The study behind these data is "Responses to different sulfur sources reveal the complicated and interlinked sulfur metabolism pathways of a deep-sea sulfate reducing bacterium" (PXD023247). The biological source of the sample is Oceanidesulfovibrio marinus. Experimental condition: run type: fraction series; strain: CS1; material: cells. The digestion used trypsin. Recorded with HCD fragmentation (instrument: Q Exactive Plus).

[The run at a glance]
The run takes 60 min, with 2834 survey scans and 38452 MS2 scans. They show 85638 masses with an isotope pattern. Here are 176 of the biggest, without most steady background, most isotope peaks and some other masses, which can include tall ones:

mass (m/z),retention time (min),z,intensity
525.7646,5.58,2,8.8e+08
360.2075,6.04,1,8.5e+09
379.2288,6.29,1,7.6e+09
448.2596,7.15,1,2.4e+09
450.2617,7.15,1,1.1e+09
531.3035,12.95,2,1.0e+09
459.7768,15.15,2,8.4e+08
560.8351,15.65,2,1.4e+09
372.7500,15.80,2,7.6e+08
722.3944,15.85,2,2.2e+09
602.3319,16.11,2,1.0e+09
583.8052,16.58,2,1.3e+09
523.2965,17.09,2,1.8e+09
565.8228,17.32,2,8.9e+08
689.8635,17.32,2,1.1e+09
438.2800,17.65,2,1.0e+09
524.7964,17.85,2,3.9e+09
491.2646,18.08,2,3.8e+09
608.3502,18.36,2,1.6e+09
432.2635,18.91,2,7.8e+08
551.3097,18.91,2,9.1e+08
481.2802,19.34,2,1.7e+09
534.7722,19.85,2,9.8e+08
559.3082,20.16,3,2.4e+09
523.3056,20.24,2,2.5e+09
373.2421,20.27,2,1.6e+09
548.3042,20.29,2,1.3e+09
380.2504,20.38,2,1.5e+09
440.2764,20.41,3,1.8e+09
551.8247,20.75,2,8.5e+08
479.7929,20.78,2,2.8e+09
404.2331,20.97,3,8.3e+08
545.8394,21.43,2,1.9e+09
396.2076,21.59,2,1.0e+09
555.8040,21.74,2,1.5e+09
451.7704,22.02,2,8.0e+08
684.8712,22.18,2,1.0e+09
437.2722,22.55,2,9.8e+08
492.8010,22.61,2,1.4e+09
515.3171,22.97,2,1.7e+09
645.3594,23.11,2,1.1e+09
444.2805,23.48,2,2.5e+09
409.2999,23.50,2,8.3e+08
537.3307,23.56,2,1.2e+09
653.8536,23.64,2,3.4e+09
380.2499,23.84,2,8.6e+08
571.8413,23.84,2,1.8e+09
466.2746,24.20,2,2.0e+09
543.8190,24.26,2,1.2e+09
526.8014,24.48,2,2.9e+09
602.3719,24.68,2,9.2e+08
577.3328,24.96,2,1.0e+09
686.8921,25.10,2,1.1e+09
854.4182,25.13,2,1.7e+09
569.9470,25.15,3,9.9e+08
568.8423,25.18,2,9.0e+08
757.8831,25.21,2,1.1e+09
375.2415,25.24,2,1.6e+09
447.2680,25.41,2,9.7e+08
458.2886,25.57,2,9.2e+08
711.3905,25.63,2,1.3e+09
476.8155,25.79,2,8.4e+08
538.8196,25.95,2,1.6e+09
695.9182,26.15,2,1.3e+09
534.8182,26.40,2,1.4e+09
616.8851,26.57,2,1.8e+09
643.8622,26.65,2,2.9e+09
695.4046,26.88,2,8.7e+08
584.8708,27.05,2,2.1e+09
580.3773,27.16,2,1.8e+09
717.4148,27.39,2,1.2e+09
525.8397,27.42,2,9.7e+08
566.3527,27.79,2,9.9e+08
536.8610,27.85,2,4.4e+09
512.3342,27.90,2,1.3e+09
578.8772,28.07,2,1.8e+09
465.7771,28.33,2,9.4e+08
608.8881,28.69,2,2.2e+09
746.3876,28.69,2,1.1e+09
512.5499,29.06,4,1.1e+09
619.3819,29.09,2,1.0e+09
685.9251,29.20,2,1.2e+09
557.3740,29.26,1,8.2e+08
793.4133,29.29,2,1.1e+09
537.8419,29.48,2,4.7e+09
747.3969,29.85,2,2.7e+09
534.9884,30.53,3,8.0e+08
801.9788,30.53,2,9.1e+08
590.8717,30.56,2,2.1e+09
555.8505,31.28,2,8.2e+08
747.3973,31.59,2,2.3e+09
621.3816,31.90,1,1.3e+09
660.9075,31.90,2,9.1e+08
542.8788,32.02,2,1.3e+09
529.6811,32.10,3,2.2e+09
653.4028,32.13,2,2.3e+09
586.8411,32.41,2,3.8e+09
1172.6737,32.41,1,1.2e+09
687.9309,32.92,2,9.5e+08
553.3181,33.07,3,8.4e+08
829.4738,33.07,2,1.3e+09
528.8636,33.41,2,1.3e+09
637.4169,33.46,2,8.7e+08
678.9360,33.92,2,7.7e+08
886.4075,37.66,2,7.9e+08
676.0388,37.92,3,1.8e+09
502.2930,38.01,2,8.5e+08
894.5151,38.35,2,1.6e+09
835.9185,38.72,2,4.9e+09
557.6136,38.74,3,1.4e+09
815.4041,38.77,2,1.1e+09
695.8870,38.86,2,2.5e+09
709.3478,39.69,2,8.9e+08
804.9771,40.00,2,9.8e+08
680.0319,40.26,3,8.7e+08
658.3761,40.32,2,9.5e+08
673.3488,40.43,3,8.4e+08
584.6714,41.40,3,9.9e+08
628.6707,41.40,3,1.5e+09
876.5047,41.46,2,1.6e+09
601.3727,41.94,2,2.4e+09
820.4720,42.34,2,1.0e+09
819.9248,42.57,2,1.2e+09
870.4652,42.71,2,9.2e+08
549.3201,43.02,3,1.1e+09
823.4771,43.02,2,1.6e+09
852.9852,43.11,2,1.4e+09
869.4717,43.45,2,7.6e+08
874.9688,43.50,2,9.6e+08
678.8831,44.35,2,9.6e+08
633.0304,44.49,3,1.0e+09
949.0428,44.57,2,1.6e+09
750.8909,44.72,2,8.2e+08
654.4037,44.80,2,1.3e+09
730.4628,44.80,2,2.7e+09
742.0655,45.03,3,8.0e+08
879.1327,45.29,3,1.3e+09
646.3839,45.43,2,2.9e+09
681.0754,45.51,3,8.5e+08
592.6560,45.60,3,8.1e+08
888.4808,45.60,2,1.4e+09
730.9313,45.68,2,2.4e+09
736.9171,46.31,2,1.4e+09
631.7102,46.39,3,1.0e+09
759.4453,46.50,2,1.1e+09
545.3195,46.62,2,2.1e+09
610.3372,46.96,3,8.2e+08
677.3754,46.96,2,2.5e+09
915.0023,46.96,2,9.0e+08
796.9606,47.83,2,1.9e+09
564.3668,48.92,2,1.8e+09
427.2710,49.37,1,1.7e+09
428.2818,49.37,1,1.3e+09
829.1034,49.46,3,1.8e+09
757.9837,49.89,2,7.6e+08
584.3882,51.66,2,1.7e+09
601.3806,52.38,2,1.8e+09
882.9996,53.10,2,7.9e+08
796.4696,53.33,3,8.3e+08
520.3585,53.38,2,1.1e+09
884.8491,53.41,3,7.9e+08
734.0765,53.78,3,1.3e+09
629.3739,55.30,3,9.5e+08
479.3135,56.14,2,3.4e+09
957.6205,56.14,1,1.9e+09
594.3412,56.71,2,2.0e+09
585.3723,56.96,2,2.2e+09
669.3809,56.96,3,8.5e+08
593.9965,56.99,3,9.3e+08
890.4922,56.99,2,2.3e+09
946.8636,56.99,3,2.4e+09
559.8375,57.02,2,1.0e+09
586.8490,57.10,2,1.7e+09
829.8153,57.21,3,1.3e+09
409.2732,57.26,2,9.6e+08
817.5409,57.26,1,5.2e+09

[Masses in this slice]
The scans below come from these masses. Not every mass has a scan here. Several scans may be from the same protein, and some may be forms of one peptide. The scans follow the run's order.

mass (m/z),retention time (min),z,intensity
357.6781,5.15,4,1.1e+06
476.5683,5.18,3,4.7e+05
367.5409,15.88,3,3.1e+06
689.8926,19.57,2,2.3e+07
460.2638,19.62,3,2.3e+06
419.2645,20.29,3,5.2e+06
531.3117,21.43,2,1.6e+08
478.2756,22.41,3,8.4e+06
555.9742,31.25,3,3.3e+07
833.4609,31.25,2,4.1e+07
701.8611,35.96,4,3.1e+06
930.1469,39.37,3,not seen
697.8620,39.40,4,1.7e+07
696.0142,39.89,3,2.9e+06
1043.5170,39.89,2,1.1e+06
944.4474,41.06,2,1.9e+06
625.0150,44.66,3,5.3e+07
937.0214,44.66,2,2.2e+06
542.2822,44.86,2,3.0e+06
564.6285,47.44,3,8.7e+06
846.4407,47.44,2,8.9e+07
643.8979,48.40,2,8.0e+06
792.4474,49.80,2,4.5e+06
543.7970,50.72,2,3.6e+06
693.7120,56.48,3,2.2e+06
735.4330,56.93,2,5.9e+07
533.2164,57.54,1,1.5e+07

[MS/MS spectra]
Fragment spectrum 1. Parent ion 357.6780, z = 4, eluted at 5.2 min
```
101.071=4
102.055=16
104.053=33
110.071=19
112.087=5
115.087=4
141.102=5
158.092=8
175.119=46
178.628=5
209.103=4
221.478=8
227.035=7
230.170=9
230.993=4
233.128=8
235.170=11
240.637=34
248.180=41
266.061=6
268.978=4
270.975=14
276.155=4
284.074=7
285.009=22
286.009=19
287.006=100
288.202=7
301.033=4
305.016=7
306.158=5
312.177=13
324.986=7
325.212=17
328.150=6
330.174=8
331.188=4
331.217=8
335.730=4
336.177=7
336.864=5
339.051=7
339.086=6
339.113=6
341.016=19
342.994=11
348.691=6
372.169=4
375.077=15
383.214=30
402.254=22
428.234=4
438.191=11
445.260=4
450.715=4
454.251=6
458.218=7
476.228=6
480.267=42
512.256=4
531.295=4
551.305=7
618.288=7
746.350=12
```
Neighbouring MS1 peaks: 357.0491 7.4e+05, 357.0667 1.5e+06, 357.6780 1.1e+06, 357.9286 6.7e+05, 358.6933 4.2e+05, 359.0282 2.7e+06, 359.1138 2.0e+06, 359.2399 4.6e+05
Sequence: (+229.16)-MGASEGDAPAHR
Confidence in the match: very likely, 90%
Source protein: Ribosomal RNA small subunit methyltransferase H (rsmH, A0ABX6NKR9)
What each peak is: 175.119 [y1], 312.177 [y2], 383.214 [y3], 480.267 [y4], 240.637 [y4++], 551.305 [y5], 276.155 [y5++], 158.092 [y1-NH3], 618.288 [b11-H2O++], 306.158 [int. PAH], 102.055 [Imm-E], 104.053 [Imm-M], 110.071 [Imm-H], 112.087 [Imm-R-NH3], 230.170 [whole tag]

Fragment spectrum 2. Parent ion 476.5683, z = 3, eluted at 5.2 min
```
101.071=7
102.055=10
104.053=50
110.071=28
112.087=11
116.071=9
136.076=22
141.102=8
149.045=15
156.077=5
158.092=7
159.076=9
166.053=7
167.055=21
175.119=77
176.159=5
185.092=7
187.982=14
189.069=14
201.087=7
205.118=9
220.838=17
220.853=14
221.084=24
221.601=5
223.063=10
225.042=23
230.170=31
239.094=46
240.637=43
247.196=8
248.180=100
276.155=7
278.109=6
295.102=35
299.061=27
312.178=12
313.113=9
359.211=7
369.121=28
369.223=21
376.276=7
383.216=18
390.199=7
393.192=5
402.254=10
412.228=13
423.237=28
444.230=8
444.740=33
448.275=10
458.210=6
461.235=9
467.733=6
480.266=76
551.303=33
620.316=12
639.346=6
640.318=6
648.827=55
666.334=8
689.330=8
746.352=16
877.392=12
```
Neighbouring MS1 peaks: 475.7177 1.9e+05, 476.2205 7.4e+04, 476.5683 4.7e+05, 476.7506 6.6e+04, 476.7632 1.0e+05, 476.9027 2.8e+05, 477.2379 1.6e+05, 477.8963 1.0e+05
Same neutral mass as scan 1, in a different charge state and at about the same time. The peaks in common include scan 1's y1, y2, y3, y4, y4++, y5 and y5++.
Sequence: (+229.16)-MGASEGDAPAHR
Confidence in the match: near certain, 99%
Source protein: Ribosomal RNA small subunit methyltransferase H (rsmH, A0ABX6NKR9)
What each peak is: 175.119 [y1], 312.178 [y2], 383.216 [y3], 480.266 [y4], 240.637 [y4++], 551.303 [y5], 276.155 [y5++], 666.334 [y6], 877.392 [b7], 158.092 [y1-NH3], 102.055 [Imm-E], 104.053 [Imm-M], 110.071 [Imm-H], 112.087 [Imm-R-NH3], 230.170 [whole tag]

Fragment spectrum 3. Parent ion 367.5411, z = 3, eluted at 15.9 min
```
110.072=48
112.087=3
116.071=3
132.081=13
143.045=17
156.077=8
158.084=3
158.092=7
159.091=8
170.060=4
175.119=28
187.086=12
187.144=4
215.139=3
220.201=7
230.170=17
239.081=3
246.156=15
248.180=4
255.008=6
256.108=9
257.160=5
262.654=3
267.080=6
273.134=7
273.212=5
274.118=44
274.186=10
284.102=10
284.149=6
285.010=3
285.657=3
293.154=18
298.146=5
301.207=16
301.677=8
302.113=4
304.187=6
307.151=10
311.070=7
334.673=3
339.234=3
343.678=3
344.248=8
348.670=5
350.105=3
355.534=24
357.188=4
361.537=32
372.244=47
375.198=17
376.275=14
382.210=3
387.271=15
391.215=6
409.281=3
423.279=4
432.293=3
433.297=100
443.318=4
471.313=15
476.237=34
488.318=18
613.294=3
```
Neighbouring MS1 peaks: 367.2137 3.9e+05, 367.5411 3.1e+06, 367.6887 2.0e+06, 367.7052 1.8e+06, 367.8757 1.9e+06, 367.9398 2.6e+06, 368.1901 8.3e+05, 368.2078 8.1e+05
Sequence: (+229.16)-MN(+0.98)HTLVR
Confidence in the match: very likely, 90%
Source protein: Tetratricopeptide repeat protein (DQK91_13030, A0A6P1ZIW5)
What each peak is: 175.119 [y1], 274.186 [y2], 387.271 [y3], 488.318 [y4], 476.237 [b2], 613.294 [b3], 307.151 [b3++], 158.092 [y1-NH3], 257.160 [y2-NH3], 304.187 [y5-H2O++], 298.146 [b3-H2O++], 348.670 [b4-H2O++], 361.537 [precursor-H2O+++], 110.072 [Imm-H], 112.087 [Imm-R-NH3], 230.170 [whole tag]

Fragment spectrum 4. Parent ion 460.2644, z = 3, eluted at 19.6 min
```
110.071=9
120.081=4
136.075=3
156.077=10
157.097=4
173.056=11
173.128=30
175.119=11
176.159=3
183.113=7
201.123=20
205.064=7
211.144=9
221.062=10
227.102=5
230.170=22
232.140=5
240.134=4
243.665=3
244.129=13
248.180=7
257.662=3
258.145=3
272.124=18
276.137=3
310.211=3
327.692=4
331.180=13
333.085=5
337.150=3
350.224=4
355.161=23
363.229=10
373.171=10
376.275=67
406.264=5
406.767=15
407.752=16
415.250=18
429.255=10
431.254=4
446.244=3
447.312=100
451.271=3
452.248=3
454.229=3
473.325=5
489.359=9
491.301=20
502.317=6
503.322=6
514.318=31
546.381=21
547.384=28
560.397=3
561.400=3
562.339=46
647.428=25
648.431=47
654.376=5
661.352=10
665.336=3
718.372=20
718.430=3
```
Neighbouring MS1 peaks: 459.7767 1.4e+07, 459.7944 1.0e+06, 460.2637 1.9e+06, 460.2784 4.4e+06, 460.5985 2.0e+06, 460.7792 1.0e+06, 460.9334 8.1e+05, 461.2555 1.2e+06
Sequence: (+229.16)-NAVM(+15.99)GVADK(+229.16)
Confidence in the match: near certain, 99%
Source protein: Hydroxylamine reductase (priS, A0ABX6NGL5)
What each peak is: 376.275 [y1], 491.301 [y2], 562.339 [y3], 718.430 [y5], 415.250 [b2], 514.318 [b3], 661.352 [b4], 718.372 [b5], 654.376 [b5-CH4SO], 230.170 [whole tag]

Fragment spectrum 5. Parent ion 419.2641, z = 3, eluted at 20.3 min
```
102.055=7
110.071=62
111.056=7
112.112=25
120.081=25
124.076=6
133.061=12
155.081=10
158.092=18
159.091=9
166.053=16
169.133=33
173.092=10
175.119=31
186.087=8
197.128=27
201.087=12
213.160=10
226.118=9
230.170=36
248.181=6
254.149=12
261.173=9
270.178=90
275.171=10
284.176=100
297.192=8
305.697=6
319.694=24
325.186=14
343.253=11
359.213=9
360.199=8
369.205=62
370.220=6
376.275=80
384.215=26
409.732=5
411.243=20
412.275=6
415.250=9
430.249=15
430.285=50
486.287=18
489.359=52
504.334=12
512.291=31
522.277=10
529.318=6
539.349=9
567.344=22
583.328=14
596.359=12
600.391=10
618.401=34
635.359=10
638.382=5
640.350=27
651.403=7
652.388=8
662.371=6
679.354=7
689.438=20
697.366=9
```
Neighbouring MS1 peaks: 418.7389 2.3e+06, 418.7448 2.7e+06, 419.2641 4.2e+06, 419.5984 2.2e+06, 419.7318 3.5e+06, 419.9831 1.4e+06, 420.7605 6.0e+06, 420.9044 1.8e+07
Sequence: (+229.16)-LSHAELK(+229.16)
Confidence in the match: very likely, 90%
Other contenders: (+229.16)-SLHAELK(+229.16) (long shot, 10%)
More than one peptide fits the precursor and some of the fragments.
Source protein: Ribosomal RNA small subunit methyltransferase H (rsmH, A0ABX6NKR9)
What each peak is, taking the likeliest candidate: 376.275 [y1], 489.359 [y2], 618.401 [y3], 689.438 [y4], 343.253 [b1], 430.285 [b2], 567.344 [b3], 284.176 [b3++], 638.382 [b4], 319.694 [b4++], 384.215 [b5++], 600.391 [y3-H2O], 412.275 [b2-H2O], 275.171 [b3-H2O++], 539.349 [a3], 173.092 [int. AE-CO], 201.087 [int. AE], 102.055 [Imm-E], 110.071 [Imm-H], 230.170 [whole tag]

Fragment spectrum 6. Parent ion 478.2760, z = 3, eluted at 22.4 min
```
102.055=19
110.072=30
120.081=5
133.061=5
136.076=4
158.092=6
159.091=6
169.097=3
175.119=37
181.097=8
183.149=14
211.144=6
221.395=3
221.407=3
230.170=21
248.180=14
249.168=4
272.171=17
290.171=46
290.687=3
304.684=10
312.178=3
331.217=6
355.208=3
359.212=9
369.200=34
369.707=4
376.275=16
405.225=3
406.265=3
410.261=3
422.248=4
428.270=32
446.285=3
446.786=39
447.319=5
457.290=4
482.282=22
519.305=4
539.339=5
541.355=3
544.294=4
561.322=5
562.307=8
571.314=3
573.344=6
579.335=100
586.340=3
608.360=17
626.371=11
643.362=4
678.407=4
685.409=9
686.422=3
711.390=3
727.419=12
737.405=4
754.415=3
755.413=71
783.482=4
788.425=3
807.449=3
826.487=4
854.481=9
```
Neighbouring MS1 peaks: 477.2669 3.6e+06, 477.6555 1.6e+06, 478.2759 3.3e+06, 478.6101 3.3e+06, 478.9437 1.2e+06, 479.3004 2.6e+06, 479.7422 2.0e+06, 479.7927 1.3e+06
Sequence: (+229.16)-PTPTEVPLGHR
Confidence in the match: near certain, 99%
Source protein: Hydroxylamine reductase (priS, A0ABX6NGL5)
What each peak is: 175.119 [y1], 312.178 [y2], 369.200 [y3], 482.282 [y4], 579.335 [y5], 290.171 [y5++], 678.407 [y6], 807.449 [y7], 428.270 [b2], 626.371 [b4], 755.413 [b5], 854.481 [b6], 158.092 [y1-NH3], 562.307 [y5-NH3], 410.261 [b2-H2O], 608.360 [b4-H2O], 737.405 [b5-H2O], 727.419 [a5], 826.487 [a6], 183.149 [int. PL-CO], 211.144 [int. PL], 405.225 [int. PLGH], 102.055 [Imm-E], 110.072 [Imm-H], 230.170 [whole tag]

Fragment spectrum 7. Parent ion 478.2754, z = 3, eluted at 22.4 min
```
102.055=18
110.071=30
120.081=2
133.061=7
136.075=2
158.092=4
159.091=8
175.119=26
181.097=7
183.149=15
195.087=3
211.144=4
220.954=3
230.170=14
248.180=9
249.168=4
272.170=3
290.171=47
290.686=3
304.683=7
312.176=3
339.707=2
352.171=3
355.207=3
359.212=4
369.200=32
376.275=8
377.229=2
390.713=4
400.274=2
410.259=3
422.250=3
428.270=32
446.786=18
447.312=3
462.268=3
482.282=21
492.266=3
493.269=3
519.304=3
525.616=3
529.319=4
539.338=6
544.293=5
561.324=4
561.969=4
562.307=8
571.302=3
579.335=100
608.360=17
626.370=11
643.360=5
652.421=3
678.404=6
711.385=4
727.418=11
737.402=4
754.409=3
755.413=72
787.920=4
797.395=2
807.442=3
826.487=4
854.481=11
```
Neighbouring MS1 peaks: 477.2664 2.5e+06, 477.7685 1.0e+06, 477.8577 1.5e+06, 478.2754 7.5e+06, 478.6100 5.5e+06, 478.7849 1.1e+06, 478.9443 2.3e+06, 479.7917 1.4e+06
The same precursor as scan 6 and at about the same time. Recurring here: scan 6's y1, y2, y3, y4, y5, y5++, y6 and y7.
Sequence: (+229.16)-PTPTEVPLGHR
Confidence in the match: near certain, 99%
Source protein: Hydroxylamine reductase (priS, A0ABX6NGL5)
What each peak is: 175.119 [y1], 312.176 [y2], 369.200 [y3], 482.282 [y4], 579.335 [y5], 290.171 [y5++], 678.404 [y6], 339.707 [y6++], 807.442 [y7], 428.270 [b2], 626.370 [b4], 755.413 [b5], 854.481 [b6], 158.092 [y1-NH3], 352.171 [y3-NH3], 562.307 [y5-NH3], 410.259 [b2-H2O], 608.360 [b4-H2O], 737.402 [b5-H2O], 400.274 [a2], 727.418 [a5], 826.487 [a6], 183.149 [int. PL-CO], 195.087 [int. GH], 211.144 [int. PL], 102.055 [Imm-E], 110.071 [Imm-H], 230.170 [whole tag]

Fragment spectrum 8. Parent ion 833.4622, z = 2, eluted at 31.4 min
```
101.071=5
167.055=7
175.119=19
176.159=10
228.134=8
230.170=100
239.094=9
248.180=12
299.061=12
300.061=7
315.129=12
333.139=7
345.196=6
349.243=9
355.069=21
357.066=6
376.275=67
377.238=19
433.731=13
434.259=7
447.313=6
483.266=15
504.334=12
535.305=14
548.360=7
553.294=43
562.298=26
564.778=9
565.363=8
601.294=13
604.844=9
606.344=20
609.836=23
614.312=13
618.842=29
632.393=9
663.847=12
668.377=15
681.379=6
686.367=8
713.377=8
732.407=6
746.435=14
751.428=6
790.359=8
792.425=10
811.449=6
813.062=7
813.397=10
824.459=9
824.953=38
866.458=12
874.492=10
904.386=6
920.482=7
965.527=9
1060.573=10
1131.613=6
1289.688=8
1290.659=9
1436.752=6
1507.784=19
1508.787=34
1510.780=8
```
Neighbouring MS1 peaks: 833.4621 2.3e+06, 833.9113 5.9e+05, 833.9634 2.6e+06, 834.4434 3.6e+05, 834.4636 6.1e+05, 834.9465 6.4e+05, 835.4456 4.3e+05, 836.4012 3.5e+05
Sequence: (+229.16)-FGTAWQNQQK(+229.16)
Confidence in the match: near certain, 99%
Source protein: Hydroxylamine reductase (priS, A0ABX6NGL5)
What each peak is: 376.275 [y1], 504.334 [y2], 632.393 [y3], 746.435 [y4], 874.492 [y5], 1060.573 [y6], 1131.613 [y7], 1289.688 [y9], 377.238 [b1], 434.259 [b2], 535.305 [b3], 606.344 [b4], 792.425 [b5], 920.482 [b6], 349.243 [a1], 824.459 [precursor-H2O++], 824.953 [precursor-NH3++], 101.071 [Imm-Q], 230.170 [whole tag]

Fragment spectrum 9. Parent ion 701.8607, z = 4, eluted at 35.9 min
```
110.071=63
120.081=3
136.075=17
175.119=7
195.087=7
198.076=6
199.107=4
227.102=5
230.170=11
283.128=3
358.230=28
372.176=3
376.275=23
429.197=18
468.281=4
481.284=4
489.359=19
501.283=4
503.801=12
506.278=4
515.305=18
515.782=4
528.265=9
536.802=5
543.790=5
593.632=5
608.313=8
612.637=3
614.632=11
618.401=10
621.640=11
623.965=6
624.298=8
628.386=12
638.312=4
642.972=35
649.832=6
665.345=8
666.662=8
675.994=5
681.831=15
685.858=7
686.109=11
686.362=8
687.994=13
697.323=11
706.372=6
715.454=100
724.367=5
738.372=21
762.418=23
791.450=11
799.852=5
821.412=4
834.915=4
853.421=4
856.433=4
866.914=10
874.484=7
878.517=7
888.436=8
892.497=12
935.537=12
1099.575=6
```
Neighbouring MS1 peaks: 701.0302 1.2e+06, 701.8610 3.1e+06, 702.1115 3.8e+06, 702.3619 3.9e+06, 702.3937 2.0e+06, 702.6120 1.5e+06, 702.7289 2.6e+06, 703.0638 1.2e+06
Sequence: (+229.16)-GIDIYTHGEM(+15.99)IPC(+57.02)HGYPELK(+229.16)
Confidence in the match: near certain, 99%
Source protein: Hydroxylamine reductase (priS, A0ABX6NGL5)
What each peak is: 376.275 [y1], 489.359 [y2], 618.401 [y3], 715.454 [y4], 358.230 [y4++], 878.517 [y5], 935.537 [y6], 536.802 [y7++], 665.345 [y9++], 888.436 [y13++], 638.312 [y14+++], 515.305 [b3], 628.386 [b4], 791.450 [b5], 892.497 [b6], 543.790 [b8++], 608.313 [b9++], 681.831 [b10++], 738.372 [b11++], 866.914 [b13++], 623.965 [b14+++], 642.972 [b15+++], 697.323 [b16+++], 856.433 [y13-CH4SO++], 874.484 [b6-H2O], 506.278 [b7-H2O++], 685.858 [precursor-CH4SO++++], 195.087 [int. HG], 199.107 [int. PE-CO], 227.102 [int. PE], 110.071 [Imm-H], 136.075 [Imm-Y], 230.170 [whole tag], 624.298 [b14+++ M+1], 686.109 [precursor-CH4SO++++ M+1], 686.362 [precursor-CH4SO++++ M+2]

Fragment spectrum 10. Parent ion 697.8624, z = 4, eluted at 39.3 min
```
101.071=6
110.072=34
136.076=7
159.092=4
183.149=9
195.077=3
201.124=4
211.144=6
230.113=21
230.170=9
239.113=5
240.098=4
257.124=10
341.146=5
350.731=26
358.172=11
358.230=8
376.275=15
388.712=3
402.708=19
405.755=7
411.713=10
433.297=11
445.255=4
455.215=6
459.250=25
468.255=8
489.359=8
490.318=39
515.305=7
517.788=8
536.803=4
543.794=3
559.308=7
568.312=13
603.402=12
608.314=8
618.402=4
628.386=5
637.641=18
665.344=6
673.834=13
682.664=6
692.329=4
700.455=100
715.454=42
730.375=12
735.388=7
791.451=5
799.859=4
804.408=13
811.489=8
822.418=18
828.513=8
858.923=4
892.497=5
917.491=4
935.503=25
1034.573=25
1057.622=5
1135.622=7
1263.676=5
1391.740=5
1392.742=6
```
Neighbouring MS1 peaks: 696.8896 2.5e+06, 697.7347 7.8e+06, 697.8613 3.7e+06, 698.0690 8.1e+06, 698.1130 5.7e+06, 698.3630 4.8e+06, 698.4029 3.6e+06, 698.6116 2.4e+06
Compared with scan 9, this peptide measures about 15.99 Da lighter. The peaks in common include that scan's b9++, y1, y2, y3, y4, y4++, y7++ and y9++. Moved by the same mass, divided by the ion's charge: scan 9's b10++ to 673.834, b11++ to 730.375, b13++ to 858.923, b15+++ to 637.641.
Sequence: (+229.16)-GIDIYTHGEMIPC(+57.02)HGYPELK(+229.16)
Confidence in the match: near certain, 99%
Source protein: Hydroxylamine reductase (priS, A0ABX6NGL5)
What each peak is: 376.275 [y1], 489.359 [y2], 618.402 [y3], 715.454 [y4], 358.230 [y4++], 536.803 [y7++], 665.344 [y9++], 515.305 [b3], 628.386 [b4], 791.451 [b5], 892.497 [b6], 543.794 [b8++], 608.314 [b9++], 673.834 [b10++], 730.375 [b11++], 858.923 [b13++], 637.641 [b15+++], 110.072 [Imm-H], 136.076 [Imm-Y], 230.170 [whole tag]
Looks chimeric with: (+229.16)-STGPYSLVTQQPLGGK(+229.16) [z=3] - 433.297 [y2], 490.318 [y3], 603.402 [y4], 700.455 [y5], 735.388 [b5], 822.418 [b6], 828.513 [y6], 935.503 [b7], 1034.573 [b8], 1057.622 [y8], 1135.622 [b9], 1263.676 [b10], 1391.740 [b11]

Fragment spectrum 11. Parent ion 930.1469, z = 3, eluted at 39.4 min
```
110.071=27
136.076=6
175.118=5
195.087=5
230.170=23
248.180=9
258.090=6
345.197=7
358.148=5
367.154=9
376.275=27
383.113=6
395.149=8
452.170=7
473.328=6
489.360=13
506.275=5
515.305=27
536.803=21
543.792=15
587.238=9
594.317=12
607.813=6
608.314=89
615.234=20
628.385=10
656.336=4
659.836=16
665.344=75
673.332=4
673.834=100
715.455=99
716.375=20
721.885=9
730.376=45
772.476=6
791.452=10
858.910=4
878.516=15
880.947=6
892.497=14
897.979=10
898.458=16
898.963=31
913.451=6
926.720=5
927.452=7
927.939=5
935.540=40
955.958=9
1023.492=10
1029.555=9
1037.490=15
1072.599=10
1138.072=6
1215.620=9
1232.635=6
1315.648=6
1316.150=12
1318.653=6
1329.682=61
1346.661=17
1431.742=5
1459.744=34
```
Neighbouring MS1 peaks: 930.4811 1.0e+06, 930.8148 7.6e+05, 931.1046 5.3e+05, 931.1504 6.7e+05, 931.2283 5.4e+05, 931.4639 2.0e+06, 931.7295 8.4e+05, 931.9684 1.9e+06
The same neutral mass as scan 10, at another charge and at about the same time. Recurring here: scan 10's b10++, b11++, b13++, y1, y2, y4, y7++ and y9++.
Sequence: (+229.16)-GIDIYTHGEMIPC(+57.02)HGYPELK(+229.16)
Confidence in the match: near certain, 99%
Source protein: Hydroxylamine reductase (priS, A0ABX6NGL5)
What each peak is: 376.275 [y1], 489.360 [y2], 715.455 [y4], 878.516 [y5], 935.540 [y6], 1072.599 [y7], 536.803 [y7++], 1232.635 [y8], 1329.682 [y9], 665.344 [y9++], 721.885 [y10++], 515.305 [b3], 628.385 [b4], 791.452 [b5], 892.497 [b6], 1029.555 [b7], 543.792 [b8++], 1215.620 [b9], 608.314 [b9++], 1346.661 [b10], 673.834 [b10++], 1459.744 [b11], 730.376 [b11++], 858.910 [b13++], 927.452 [b14++], 955.958 [b15++], 1037.490 [b16++], 607.813 [y8-H2O++], 656.336 [y9-H2O++], 506.275 [b7-H2O++], 1431.742 [a11], 195.087 [int. HG], 258.090 [int. PC(+57.02)], 358.148 [int. HGY], 395.149 [int. PC(+57.02)H], 452.170 [int. PC(+57.02)HG], 615.234 [int. PC(+57.02)HGY], 110.071 [Imm-H], 136.076 [Imm-Y], 230.170 [whole tag]

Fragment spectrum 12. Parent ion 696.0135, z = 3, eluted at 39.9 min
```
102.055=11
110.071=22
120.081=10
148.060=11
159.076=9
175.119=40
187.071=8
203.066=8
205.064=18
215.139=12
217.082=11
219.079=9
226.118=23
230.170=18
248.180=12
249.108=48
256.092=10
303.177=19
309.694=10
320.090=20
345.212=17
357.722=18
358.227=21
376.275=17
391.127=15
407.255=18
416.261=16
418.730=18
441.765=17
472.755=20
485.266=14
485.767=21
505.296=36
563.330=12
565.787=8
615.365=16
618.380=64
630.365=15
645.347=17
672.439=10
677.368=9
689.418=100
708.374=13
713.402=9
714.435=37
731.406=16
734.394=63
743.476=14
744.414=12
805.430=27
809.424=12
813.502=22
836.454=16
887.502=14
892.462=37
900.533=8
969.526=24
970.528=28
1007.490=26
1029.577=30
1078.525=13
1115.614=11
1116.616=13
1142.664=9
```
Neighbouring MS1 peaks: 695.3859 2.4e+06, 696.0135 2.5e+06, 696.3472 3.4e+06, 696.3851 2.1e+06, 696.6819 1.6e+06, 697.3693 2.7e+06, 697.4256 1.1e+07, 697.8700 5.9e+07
Sequence: (+229.16)-QFLAM(+15.99)GDADSAGNFLQR
Confidence in the match: near certain, 99%
Source protein: Tetratricopeptide repeat protein (DQK91_13030, A0A6P1ZIW5)
What each peak is: 175.119 [y1], 303.177 [y2], 416.261 [y3], 563.330 [y4], 677.368 [y5], 734.394 [y6], 805.430 [y7], 892.462 [y8], 1007.490 [y9], 1078.525 [y10], 358.227 [b1], 505.296 [b2], 618.380 [b3], 689.418 [b4], 836.454 [b5], 320.090 [int. M(+15.99)GD], 391.127 [int. AM(+15.99)GD], 120.081 [Imm-F], 230.170 [whole tag]
Looks chimeric with: (+229.16)-TVGAGVVSEITE [z=2] - 148.060 [y1], 249.108 [y2], 615.365 [b5], 714.435 [b6], 813.502 [b7], 900.533 [b8], 1029.577 [b9], 1142.664 [b10]

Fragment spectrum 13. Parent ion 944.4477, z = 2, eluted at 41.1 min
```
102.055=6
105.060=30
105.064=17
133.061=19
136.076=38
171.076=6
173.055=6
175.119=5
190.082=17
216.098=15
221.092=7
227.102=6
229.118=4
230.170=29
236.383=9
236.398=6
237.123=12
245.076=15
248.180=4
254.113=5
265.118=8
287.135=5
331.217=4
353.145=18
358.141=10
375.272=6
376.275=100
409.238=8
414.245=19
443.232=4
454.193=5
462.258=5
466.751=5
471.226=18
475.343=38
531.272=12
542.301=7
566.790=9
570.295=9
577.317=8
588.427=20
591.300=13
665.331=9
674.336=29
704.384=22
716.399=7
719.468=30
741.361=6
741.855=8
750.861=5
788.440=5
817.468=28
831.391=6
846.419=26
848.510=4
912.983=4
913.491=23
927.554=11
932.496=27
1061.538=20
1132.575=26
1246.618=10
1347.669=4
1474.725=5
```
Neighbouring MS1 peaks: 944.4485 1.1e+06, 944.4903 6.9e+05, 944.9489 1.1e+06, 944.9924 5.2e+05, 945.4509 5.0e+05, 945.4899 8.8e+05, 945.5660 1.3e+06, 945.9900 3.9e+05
Sequence: (+229.16)-TMELLDEANTSTYGN
Confidence in the match: near certain, 99%
Source protein: Hydroxylamine reductase (priS, A0ABX6NGL5)
What each peak is: 133.061 [y1], 190.082 [y2], 353.145 [y3], 454.193 [y4], 331.217 [b1], 462.258 [b2], 591.300 [b3], 704.384 [b4], 817.468 [b5], 932.496 [b6], 1061.538 [b7], 1132.575 [b8], 1246.618 [b9], 1347.669 [b10], 173.055 [y2-NH3], 287.135 [int. ANT], 102.055 [Imm-E], 136.076 [Imm-Y], 230.170 [whole tag]

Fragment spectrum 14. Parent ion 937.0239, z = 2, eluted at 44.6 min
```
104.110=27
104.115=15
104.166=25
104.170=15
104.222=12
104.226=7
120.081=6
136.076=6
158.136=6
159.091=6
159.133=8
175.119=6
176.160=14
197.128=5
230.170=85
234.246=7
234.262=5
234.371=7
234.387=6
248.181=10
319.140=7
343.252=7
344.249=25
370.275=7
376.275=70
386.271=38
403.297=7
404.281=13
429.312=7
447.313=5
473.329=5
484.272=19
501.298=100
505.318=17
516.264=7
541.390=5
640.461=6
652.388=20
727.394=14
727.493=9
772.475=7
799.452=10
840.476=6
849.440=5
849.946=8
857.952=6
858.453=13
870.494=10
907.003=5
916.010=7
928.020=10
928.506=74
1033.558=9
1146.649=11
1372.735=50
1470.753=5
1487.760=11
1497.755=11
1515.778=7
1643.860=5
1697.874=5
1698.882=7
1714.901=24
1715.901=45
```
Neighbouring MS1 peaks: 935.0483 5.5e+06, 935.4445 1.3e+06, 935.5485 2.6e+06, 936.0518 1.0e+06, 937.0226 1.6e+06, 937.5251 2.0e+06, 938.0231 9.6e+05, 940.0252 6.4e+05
Sequence: (+229.16)-RDPEIYAFFEK(+229.16)
Confidence in the match: very likely, 90%
Source protein: Hydroxylamine reductase (priS, A0ABX6NGL5)
What each peak is: 376.275 [y1], 505.318 [y2], 652.388 [y3], 799.452 [y4], 870.494 [y5], 1033.558 [y6], 1146.649 [y7], 1372.735 [y9], 1487.760 [y10], 386.271 [b1], 501.298 [b2], 727.394 [b4], 840.476 [b5], 1497.755 [b10], 484.272 [b2-NH3], 928.506 [precursor-NH3++], 120.081 [Imm-F], 136.076 [Imm-Y], 230.170 [whole tag]

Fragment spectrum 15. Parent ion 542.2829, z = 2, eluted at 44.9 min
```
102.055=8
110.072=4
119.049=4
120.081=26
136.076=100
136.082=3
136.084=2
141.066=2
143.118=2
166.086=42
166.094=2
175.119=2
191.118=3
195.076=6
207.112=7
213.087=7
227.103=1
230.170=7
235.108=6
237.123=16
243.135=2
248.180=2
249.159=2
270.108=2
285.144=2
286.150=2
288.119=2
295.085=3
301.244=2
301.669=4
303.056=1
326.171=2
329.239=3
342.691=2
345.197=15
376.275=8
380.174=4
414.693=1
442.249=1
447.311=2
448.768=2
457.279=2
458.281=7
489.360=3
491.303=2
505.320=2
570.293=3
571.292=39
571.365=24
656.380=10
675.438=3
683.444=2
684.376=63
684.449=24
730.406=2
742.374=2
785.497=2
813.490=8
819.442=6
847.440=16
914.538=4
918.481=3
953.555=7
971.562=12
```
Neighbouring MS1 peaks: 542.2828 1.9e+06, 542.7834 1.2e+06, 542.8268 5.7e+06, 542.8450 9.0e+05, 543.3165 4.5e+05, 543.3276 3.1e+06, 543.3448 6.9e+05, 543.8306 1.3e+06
Sequence: (+229.16)-DPEIYAF
Confidence in the match: near certain, 98%
Source protein: Hydroxylamine reductase (priS, A0ABX6NGL5)
What each peak is: 166.086 [y1], 237.123 [y2], 345.197 [b1], 442.249 [b2], 571.292 [b3], 684.376 [b4], 847.440 [b5], 918.481 [b6], 656.380 [a4], 819.442 [a5], 207.112 [int. YA-CO], 227.103 [int. PE], 235.108 [int. YA], 243.135 [int. EI], 102.055 [Imm-E], 120.081 [Imm-F], 136.076 [Imm-Y], 230.170 [whole tag]

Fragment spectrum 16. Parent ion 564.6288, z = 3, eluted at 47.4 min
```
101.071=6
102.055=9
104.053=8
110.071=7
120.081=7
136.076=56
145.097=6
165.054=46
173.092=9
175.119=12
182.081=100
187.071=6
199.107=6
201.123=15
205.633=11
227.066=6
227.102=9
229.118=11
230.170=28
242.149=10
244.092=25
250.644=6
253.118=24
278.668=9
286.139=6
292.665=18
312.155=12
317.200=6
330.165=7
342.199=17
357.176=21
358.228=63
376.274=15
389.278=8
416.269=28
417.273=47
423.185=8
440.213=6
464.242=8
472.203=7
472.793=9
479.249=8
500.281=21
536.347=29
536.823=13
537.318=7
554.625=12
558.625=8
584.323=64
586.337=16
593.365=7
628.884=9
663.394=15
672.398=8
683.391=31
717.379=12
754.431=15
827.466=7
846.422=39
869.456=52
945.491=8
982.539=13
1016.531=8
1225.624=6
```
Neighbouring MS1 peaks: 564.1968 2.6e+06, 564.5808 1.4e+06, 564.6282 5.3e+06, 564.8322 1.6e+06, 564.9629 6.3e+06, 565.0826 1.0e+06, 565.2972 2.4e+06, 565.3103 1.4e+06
Sequence: (+229.16)-QPEVADLQDLTAY
Confidence in the match: near certain, 99%
Source protein: Hydroxylamine reductase (priS, A0ABX6NGL5)
What each peak is: 182.081 [y1], 253.118 [y2], 358.228 [b1], 584.323 [b3], 683.391 [b4], 754.431 [b5], 869.456 [b6], 982.539 [b7], 1225.624 [b9], 558.625 [precursor-H2O+++], 286.139 [int. VAD], 312.155 [int. DLT-H2O], 330.165 [int. DLT], 357.176 [int. DLQ], 472.203 [int. DLQD], 101.071 [Imm-Q], 102.055 [Imm-E], 136.076 [Imm-Y], 230.170 [whole tag]

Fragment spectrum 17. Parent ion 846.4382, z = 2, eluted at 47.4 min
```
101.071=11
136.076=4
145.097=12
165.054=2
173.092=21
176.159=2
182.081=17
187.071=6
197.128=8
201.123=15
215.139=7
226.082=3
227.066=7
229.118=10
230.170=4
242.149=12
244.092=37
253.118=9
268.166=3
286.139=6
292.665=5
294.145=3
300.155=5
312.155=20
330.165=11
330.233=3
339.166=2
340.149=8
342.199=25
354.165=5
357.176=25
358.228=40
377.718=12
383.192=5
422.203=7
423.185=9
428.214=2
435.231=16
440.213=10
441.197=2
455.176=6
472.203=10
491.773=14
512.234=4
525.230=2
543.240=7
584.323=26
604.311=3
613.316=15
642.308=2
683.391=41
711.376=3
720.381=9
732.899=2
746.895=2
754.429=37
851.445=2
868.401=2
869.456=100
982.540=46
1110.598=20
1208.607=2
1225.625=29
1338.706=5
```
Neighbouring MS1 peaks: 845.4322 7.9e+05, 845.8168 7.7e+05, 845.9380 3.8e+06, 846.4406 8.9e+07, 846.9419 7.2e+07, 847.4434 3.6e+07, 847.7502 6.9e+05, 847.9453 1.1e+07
Same neutral mass as scan 16, at another charge and at about the same time. Recurring here: scan 16's b3, b4, b5, b6, b7, b9, y1 and y2.
Sequence: (+229.16)-QPEVADLQDLTAY
Confidence in the match: near certain, 99%
Source protein: Hydroxylamine reductase (priS, A0ABX6NGL5)
What each peak is: 182.081 [y1], 253.118 [y2], 354.165 [y3], 358.228 [b1], 584.323 [b3], 683.391 [b4], 754.429 [b5], 869.456 [b6], 982.540 [b7], 1110.598 [b8], 1225.625 [b9], 1338.706 [b10], 851.445 [b6-H2O], 1208.607 [b9-NH3], 330.233 [a1], 145.097 [int. TA-CO], 173.092 [int. TA], 187.071 [int. AD], 197.128 [int. LT-H2O], 201.123 [int. EV-CO], 215.139 [int. LT], 229.118 [int. EV], 242.149 [int. LQ], 244.092 [int. QD], 286.139 [int. VAD], 300.155 [int. EVA], 312.155 [int. DLT-H2O], 330.165 [int. DLT], 357.176 [int. DLQ], 428.214 [int. ADLQ], 472.203 [int. DLQD], 512.234 [int. PEVAD], 101.071 [Imm-Q], 136.076 [Imm-Y], 230.170 [whole tag]

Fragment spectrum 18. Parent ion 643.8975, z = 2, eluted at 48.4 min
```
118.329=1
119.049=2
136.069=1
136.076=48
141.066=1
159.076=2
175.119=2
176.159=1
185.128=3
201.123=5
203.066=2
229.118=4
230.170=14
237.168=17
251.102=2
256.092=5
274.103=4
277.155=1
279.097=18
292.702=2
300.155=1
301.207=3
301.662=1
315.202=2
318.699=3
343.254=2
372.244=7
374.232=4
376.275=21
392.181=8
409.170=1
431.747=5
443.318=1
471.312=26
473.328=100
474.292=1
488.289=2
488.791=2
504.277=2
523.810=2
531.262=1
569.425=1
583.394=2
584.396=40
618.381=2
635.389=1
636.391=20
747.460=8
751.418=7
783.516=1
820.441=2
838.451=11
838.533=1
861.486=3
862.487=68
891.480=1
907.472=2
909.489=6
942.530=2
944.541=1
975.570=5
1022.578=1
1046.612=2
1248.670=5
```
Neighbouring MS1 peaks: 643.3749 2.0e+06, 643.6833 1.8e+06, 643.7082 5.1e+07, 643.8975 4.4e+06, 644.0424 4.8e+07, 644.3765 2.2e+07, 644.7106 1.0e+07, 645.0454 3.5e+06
Sequence: not identified

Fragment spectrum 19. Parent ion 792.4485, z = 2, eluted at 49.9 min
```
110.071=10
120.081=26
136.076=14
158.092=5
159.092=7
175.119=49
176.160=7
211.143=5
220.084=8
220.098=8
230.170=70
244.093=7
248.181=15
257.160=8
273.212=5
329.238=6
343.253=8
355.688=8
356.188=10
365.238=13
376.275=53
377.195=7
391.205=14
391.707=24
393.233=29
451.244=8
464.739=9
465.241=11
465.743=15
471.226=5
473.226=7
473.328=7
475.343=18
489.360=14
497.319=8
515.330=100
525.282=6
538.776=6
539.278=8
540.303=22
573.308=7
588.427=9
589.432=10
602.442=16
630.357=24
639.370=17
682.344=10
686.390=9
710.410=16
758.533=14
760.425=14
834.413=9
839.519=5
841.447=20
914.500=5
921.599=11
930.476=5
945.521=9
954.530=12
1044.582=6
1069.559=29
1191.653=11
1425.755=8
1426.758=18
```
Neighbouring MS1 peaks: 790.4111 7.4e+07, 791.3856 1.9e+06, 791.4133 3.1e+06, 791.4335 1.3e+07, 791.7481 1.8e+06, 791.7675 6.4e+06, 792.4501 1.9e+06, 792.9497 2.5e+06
Sequence: (+229.16)-YFVAMIN(+0.98)QIVR
Confidence in the match: near certain, 99%
Source protein: Hydroxylamine reductase (priS, A0ABX6NGL5)
What each peak is: 175.119 [y1], 515.330 [y4], 630.357 [y5], 945.521 [y8], 1044.582 [y9], 1191.653 [y10], 393.233 [b1], 540.303 [b2], 639.370 [b3], 710.410 [b4], 841.447 [b5], 954.530 [b6], 1069.559 [b7], 158.092 [y1-NH3], 257.160 [y2-NH3], 497.319 [y4-H2O], 365.238 [a1], 244.093 [int. N(+0.98)Q], 120.081 [Imm-F], 136.076 [Imm-Y], 230.170 [whole tag]

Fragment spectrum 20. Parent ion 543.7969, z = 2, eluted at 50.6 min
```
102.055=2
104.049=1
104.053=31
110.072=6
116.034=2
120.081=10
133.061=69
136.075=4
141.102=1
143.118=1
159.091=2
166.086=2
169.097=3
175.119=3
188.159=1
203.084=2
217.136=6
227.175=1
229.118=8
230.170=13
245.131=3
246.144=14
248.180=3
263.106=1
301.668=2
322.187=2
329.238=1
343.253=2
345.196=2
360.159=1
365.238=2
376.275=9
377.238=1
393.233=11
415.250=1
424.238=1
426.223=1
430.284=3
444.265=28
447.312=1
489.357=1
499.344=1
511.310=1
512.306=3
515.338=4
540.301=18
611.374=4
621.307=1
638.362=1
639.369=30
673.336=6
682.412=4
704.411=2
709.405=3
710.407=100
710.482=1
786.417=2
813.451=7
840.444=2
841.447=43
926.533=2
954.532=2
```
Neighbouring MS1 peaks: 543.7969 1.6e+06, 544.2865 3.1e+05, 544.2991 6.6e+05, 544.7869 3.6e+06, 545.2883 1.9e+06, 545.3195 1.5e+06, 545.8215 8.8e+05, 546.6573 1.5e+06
Against scan 19, this peptide measures about 497.30 Da lighter. Recurring here: that scan's b1, b2, b3, b4, b5 and b6.
Sequence: (+229.16)-YFVAMIN
Confidence in the match: near certain, 98%
Source protein: Hydroxylamine reductase (priS, A0ABX6NGL5)
What each peak is: 133.061 [y1], 246.144 [y2], 393.233 [b1], 540.301 [b2], 639.369 [b3], 710.407 [b4], 841.447 [b5], 954.532 [b6], 116.034 [y1-NH3], 229.118 [y2-NH3], 360.159 [y3-NH3], 365.238 [a1], 512.306 [a2], 611.374 [a3], 682.412 [a4], 813.451 [a5], 926.533 [a6], 203.084 [int. AM], 217.136 [int. MI-CO], 245.131 [int. MI], 104.053 [Imm-M], 120.081 [Imm-F], 136.075 [Imm-Y], 230.170 [whole tag]

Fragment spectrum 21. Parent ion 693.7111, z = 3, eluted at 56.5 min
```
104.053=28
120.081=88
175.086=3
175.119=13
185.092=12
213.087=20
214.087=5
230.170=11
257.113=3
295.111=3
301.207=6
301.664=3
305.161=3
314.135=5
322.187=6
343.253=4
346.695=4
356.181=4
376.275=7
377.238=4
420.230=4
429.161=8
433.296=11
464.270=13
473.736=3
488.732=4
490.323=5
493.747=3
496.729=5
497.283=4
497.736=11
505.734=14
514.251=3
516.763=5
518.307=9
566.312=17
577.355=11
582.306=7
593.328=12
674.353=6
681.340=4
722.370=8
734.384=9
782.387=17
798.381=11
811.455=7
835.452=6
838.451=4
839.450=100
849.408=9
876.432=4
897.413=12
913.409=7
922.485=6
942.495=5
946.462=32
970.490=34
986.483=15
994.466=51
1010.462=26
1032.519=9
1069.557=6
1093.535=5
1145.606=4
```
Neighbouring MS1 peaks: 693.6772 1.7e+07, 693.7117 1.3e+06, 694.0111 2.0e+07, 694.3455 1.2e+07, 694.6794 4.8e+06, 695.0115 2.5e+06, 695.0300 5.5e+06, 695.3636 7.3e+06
Sequence: (+229.16)-SLEDW(+15.99)VGLVLEC(+57.02)GK(+229.16)
Confidence in the match: toss-up, 40%
Other contenders: other (toss-up, 60%)
Source protein: Hydroxylamine reductase (priS, A0ABX6NGL5), if the peptide is right
What each peak is: 376.275 [y1], 433.296 [y2], 593.328 [y3], 722.370 [y4], 835.452 [y5], 674.353 [b4], 876.432 [b5], 1032.519 [b7], 1145.606 [b8], 230.170 [whole tag]

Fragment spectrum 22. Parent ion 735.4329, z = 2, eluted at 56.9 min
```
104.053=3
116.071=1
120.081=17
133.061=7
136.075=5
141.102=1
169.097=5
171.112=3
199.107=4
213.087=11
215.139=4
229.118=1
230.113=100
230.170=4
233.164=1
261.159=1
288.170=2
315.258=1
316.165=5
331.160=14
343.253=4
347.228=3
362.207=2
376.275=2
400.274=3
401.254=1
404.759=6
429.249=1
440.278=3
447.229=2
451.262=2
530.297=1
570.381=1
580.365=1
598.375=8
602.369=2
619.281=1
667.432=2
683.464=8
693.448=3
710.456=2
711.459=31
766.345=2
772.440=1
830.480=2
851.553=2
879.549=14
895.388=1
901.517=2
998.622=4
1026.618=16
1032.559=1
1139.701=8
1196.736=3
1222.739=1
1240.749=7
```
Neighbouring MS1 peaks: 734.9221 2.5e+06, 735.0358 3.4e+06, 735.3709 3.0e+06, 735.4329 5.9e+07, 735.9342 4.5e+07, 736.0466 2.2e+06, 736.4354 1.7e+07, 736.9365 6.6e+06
Sequence: (+229.16)-LGPTLPAFITPN
Confidence in the match: near certain, 99%
Source protein: Hydroxylamine reductase (priS, A0ABX6NGL5)
What each peak is: 133.061 [y1], 230.113 [y2], 331.160 [y3], 343.253 [b1], 400.274 [b2], 598.375 [b4], 711.459 [b5], 879.549 [b7], 1026.618 [b8], 1139.701 [b9], 1240.749 [b10], 213.087 [y2-NH3], 580.365 [b4-H2O], 693.448 [b5-H2O], 1222.739 [b10-H2O], 315.258 [a1], 570.381 [a4], 683.464 [a5], 851.553 [a7], 998.622 [a8], 141.102 [int. PA-CO], 169.097 [int. PA], 171.112 [int. PT-CO], 199.107 [int. PT], 215.139 [int. TL], 233.164 [int. FI-CO], 261.159 [int. FI], 316.165 [int. PAF], 362.207 [int. FIT], 429.249 [int. LPAF], 530.297 [int. PAFIT], 120.081 [Imm-F], 230.170 [whole tag]

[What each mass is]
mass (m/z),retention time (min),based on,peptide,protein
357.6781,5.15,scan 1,(+229.16)-MGASEGDAPAHR,rsmH
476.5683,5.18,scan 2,(+229.16)-MGASEGDAPAHR,rsmH
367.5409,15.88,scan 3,(+229.16)-MN(+0.98)HTLVR,Tetratricopeptide repeat protein (A0A6P1ZIW5)
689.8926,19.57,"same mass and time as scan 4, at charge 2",(+229.16)-NAVM(+15.99)GVADK(+229.16),priS
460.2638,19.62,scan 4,(+229.16)-NAVM(+15.99)GVADK(+229.16),priS
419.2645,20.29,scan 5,(+229.16)-LSHAELK(+229.16),rsmH
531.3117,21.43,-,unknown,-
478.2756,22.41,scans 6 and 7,(+229.16)-PTPTEVPLGHR,priS
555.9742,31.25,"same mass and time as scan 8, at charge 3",(+229.16)-FGTAWQNQQK(+229.16),priS
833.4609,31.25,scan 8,(+229.16)-FGTAWQNQQK(+229.16),priS
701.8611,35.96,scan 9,(+229.16)-GIDIYTHGEM(+15.99)IPC(+57.02)HGYPELK(+229.16),priS
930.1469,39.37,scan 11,(+229.16)-GIDIYTHGEMIPC(+57.02)HGYPELK(+229.16),priS
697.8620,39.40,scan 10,(+229.16)-GIDIYTHGEMIPC(+57.02)HGYPELK(+229.16),priS
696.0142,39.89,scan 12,(+229.16)-QFLAM(+15.99)GDADSAGNFLQR,Tetratricopeptide repeat protein (A0A6P1ZIW5)
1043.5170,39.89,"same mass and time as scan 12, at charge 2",(+229.16)-QFLAM(+15.99)GDADSAGNFLQR,Tetratricopeptide repeat protein (A0A6P1ZIW5)
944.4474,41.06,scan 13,(+229.16)-TMELLDEANTSTYGN,priS
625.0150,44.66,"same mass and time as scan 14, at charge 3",(+229.16)-RDPEIYAFFEK(+229.16),priS
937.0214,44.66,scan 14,(+229.16)-RDPEIYAFFEK(+229.16),priS
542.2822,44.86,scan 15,(+229.16)-DPEIYAF,priS
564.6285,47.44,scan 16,(+229.16)-QPEVADLQDLTAY,priS
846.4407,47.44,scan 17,(+229.16)-QPEVADLQDLTAY,priS
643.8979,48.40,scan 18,unknown,-
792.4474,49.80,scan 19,(+229.16)-YFVAMIN(+0.98)QIVR,priS
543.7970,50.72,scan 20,(+229.16)-YFVAMIN,priS
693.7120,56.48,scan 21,(+229.16)-SLEDW(+15.99)VGLVLEC(+57.02)GK(+229.16) (only a guess),"priS, if the peptide is right"
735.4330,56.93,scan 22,(+229.16)-LGPTLPAFITPN,priS
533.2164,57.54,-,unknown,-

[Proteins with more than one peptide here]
- Scans 1, 2 and 5: 2 peptides of Ribosomal RNA small subunit methyltransferase H (rsmH, A0ABX6NKR9). These scans cover residues 141-152 and 157-163 of its 330 residues.
- Scans 3 and 12: 2 peptides of Tetratricopeptide repeat protein (DQK91_13030, A0A6P1ZIW5). These scans cover residues 56-62 and 143-159 of its 276 residues.
- Scans 4, 6, 7, 8, 9, 10, 11, 13, 14, 15, 16, 17, 19, 20 and 22: 11 peptides of Hydroxylamine reductase (priS, A0ABX6NGL5). These scans cover residues 24-36, 79-89, 169-179, 209-234, 260-279, 288-297, 377-385 and 511-522 of its 551 residues. Scan 21 may belong here too.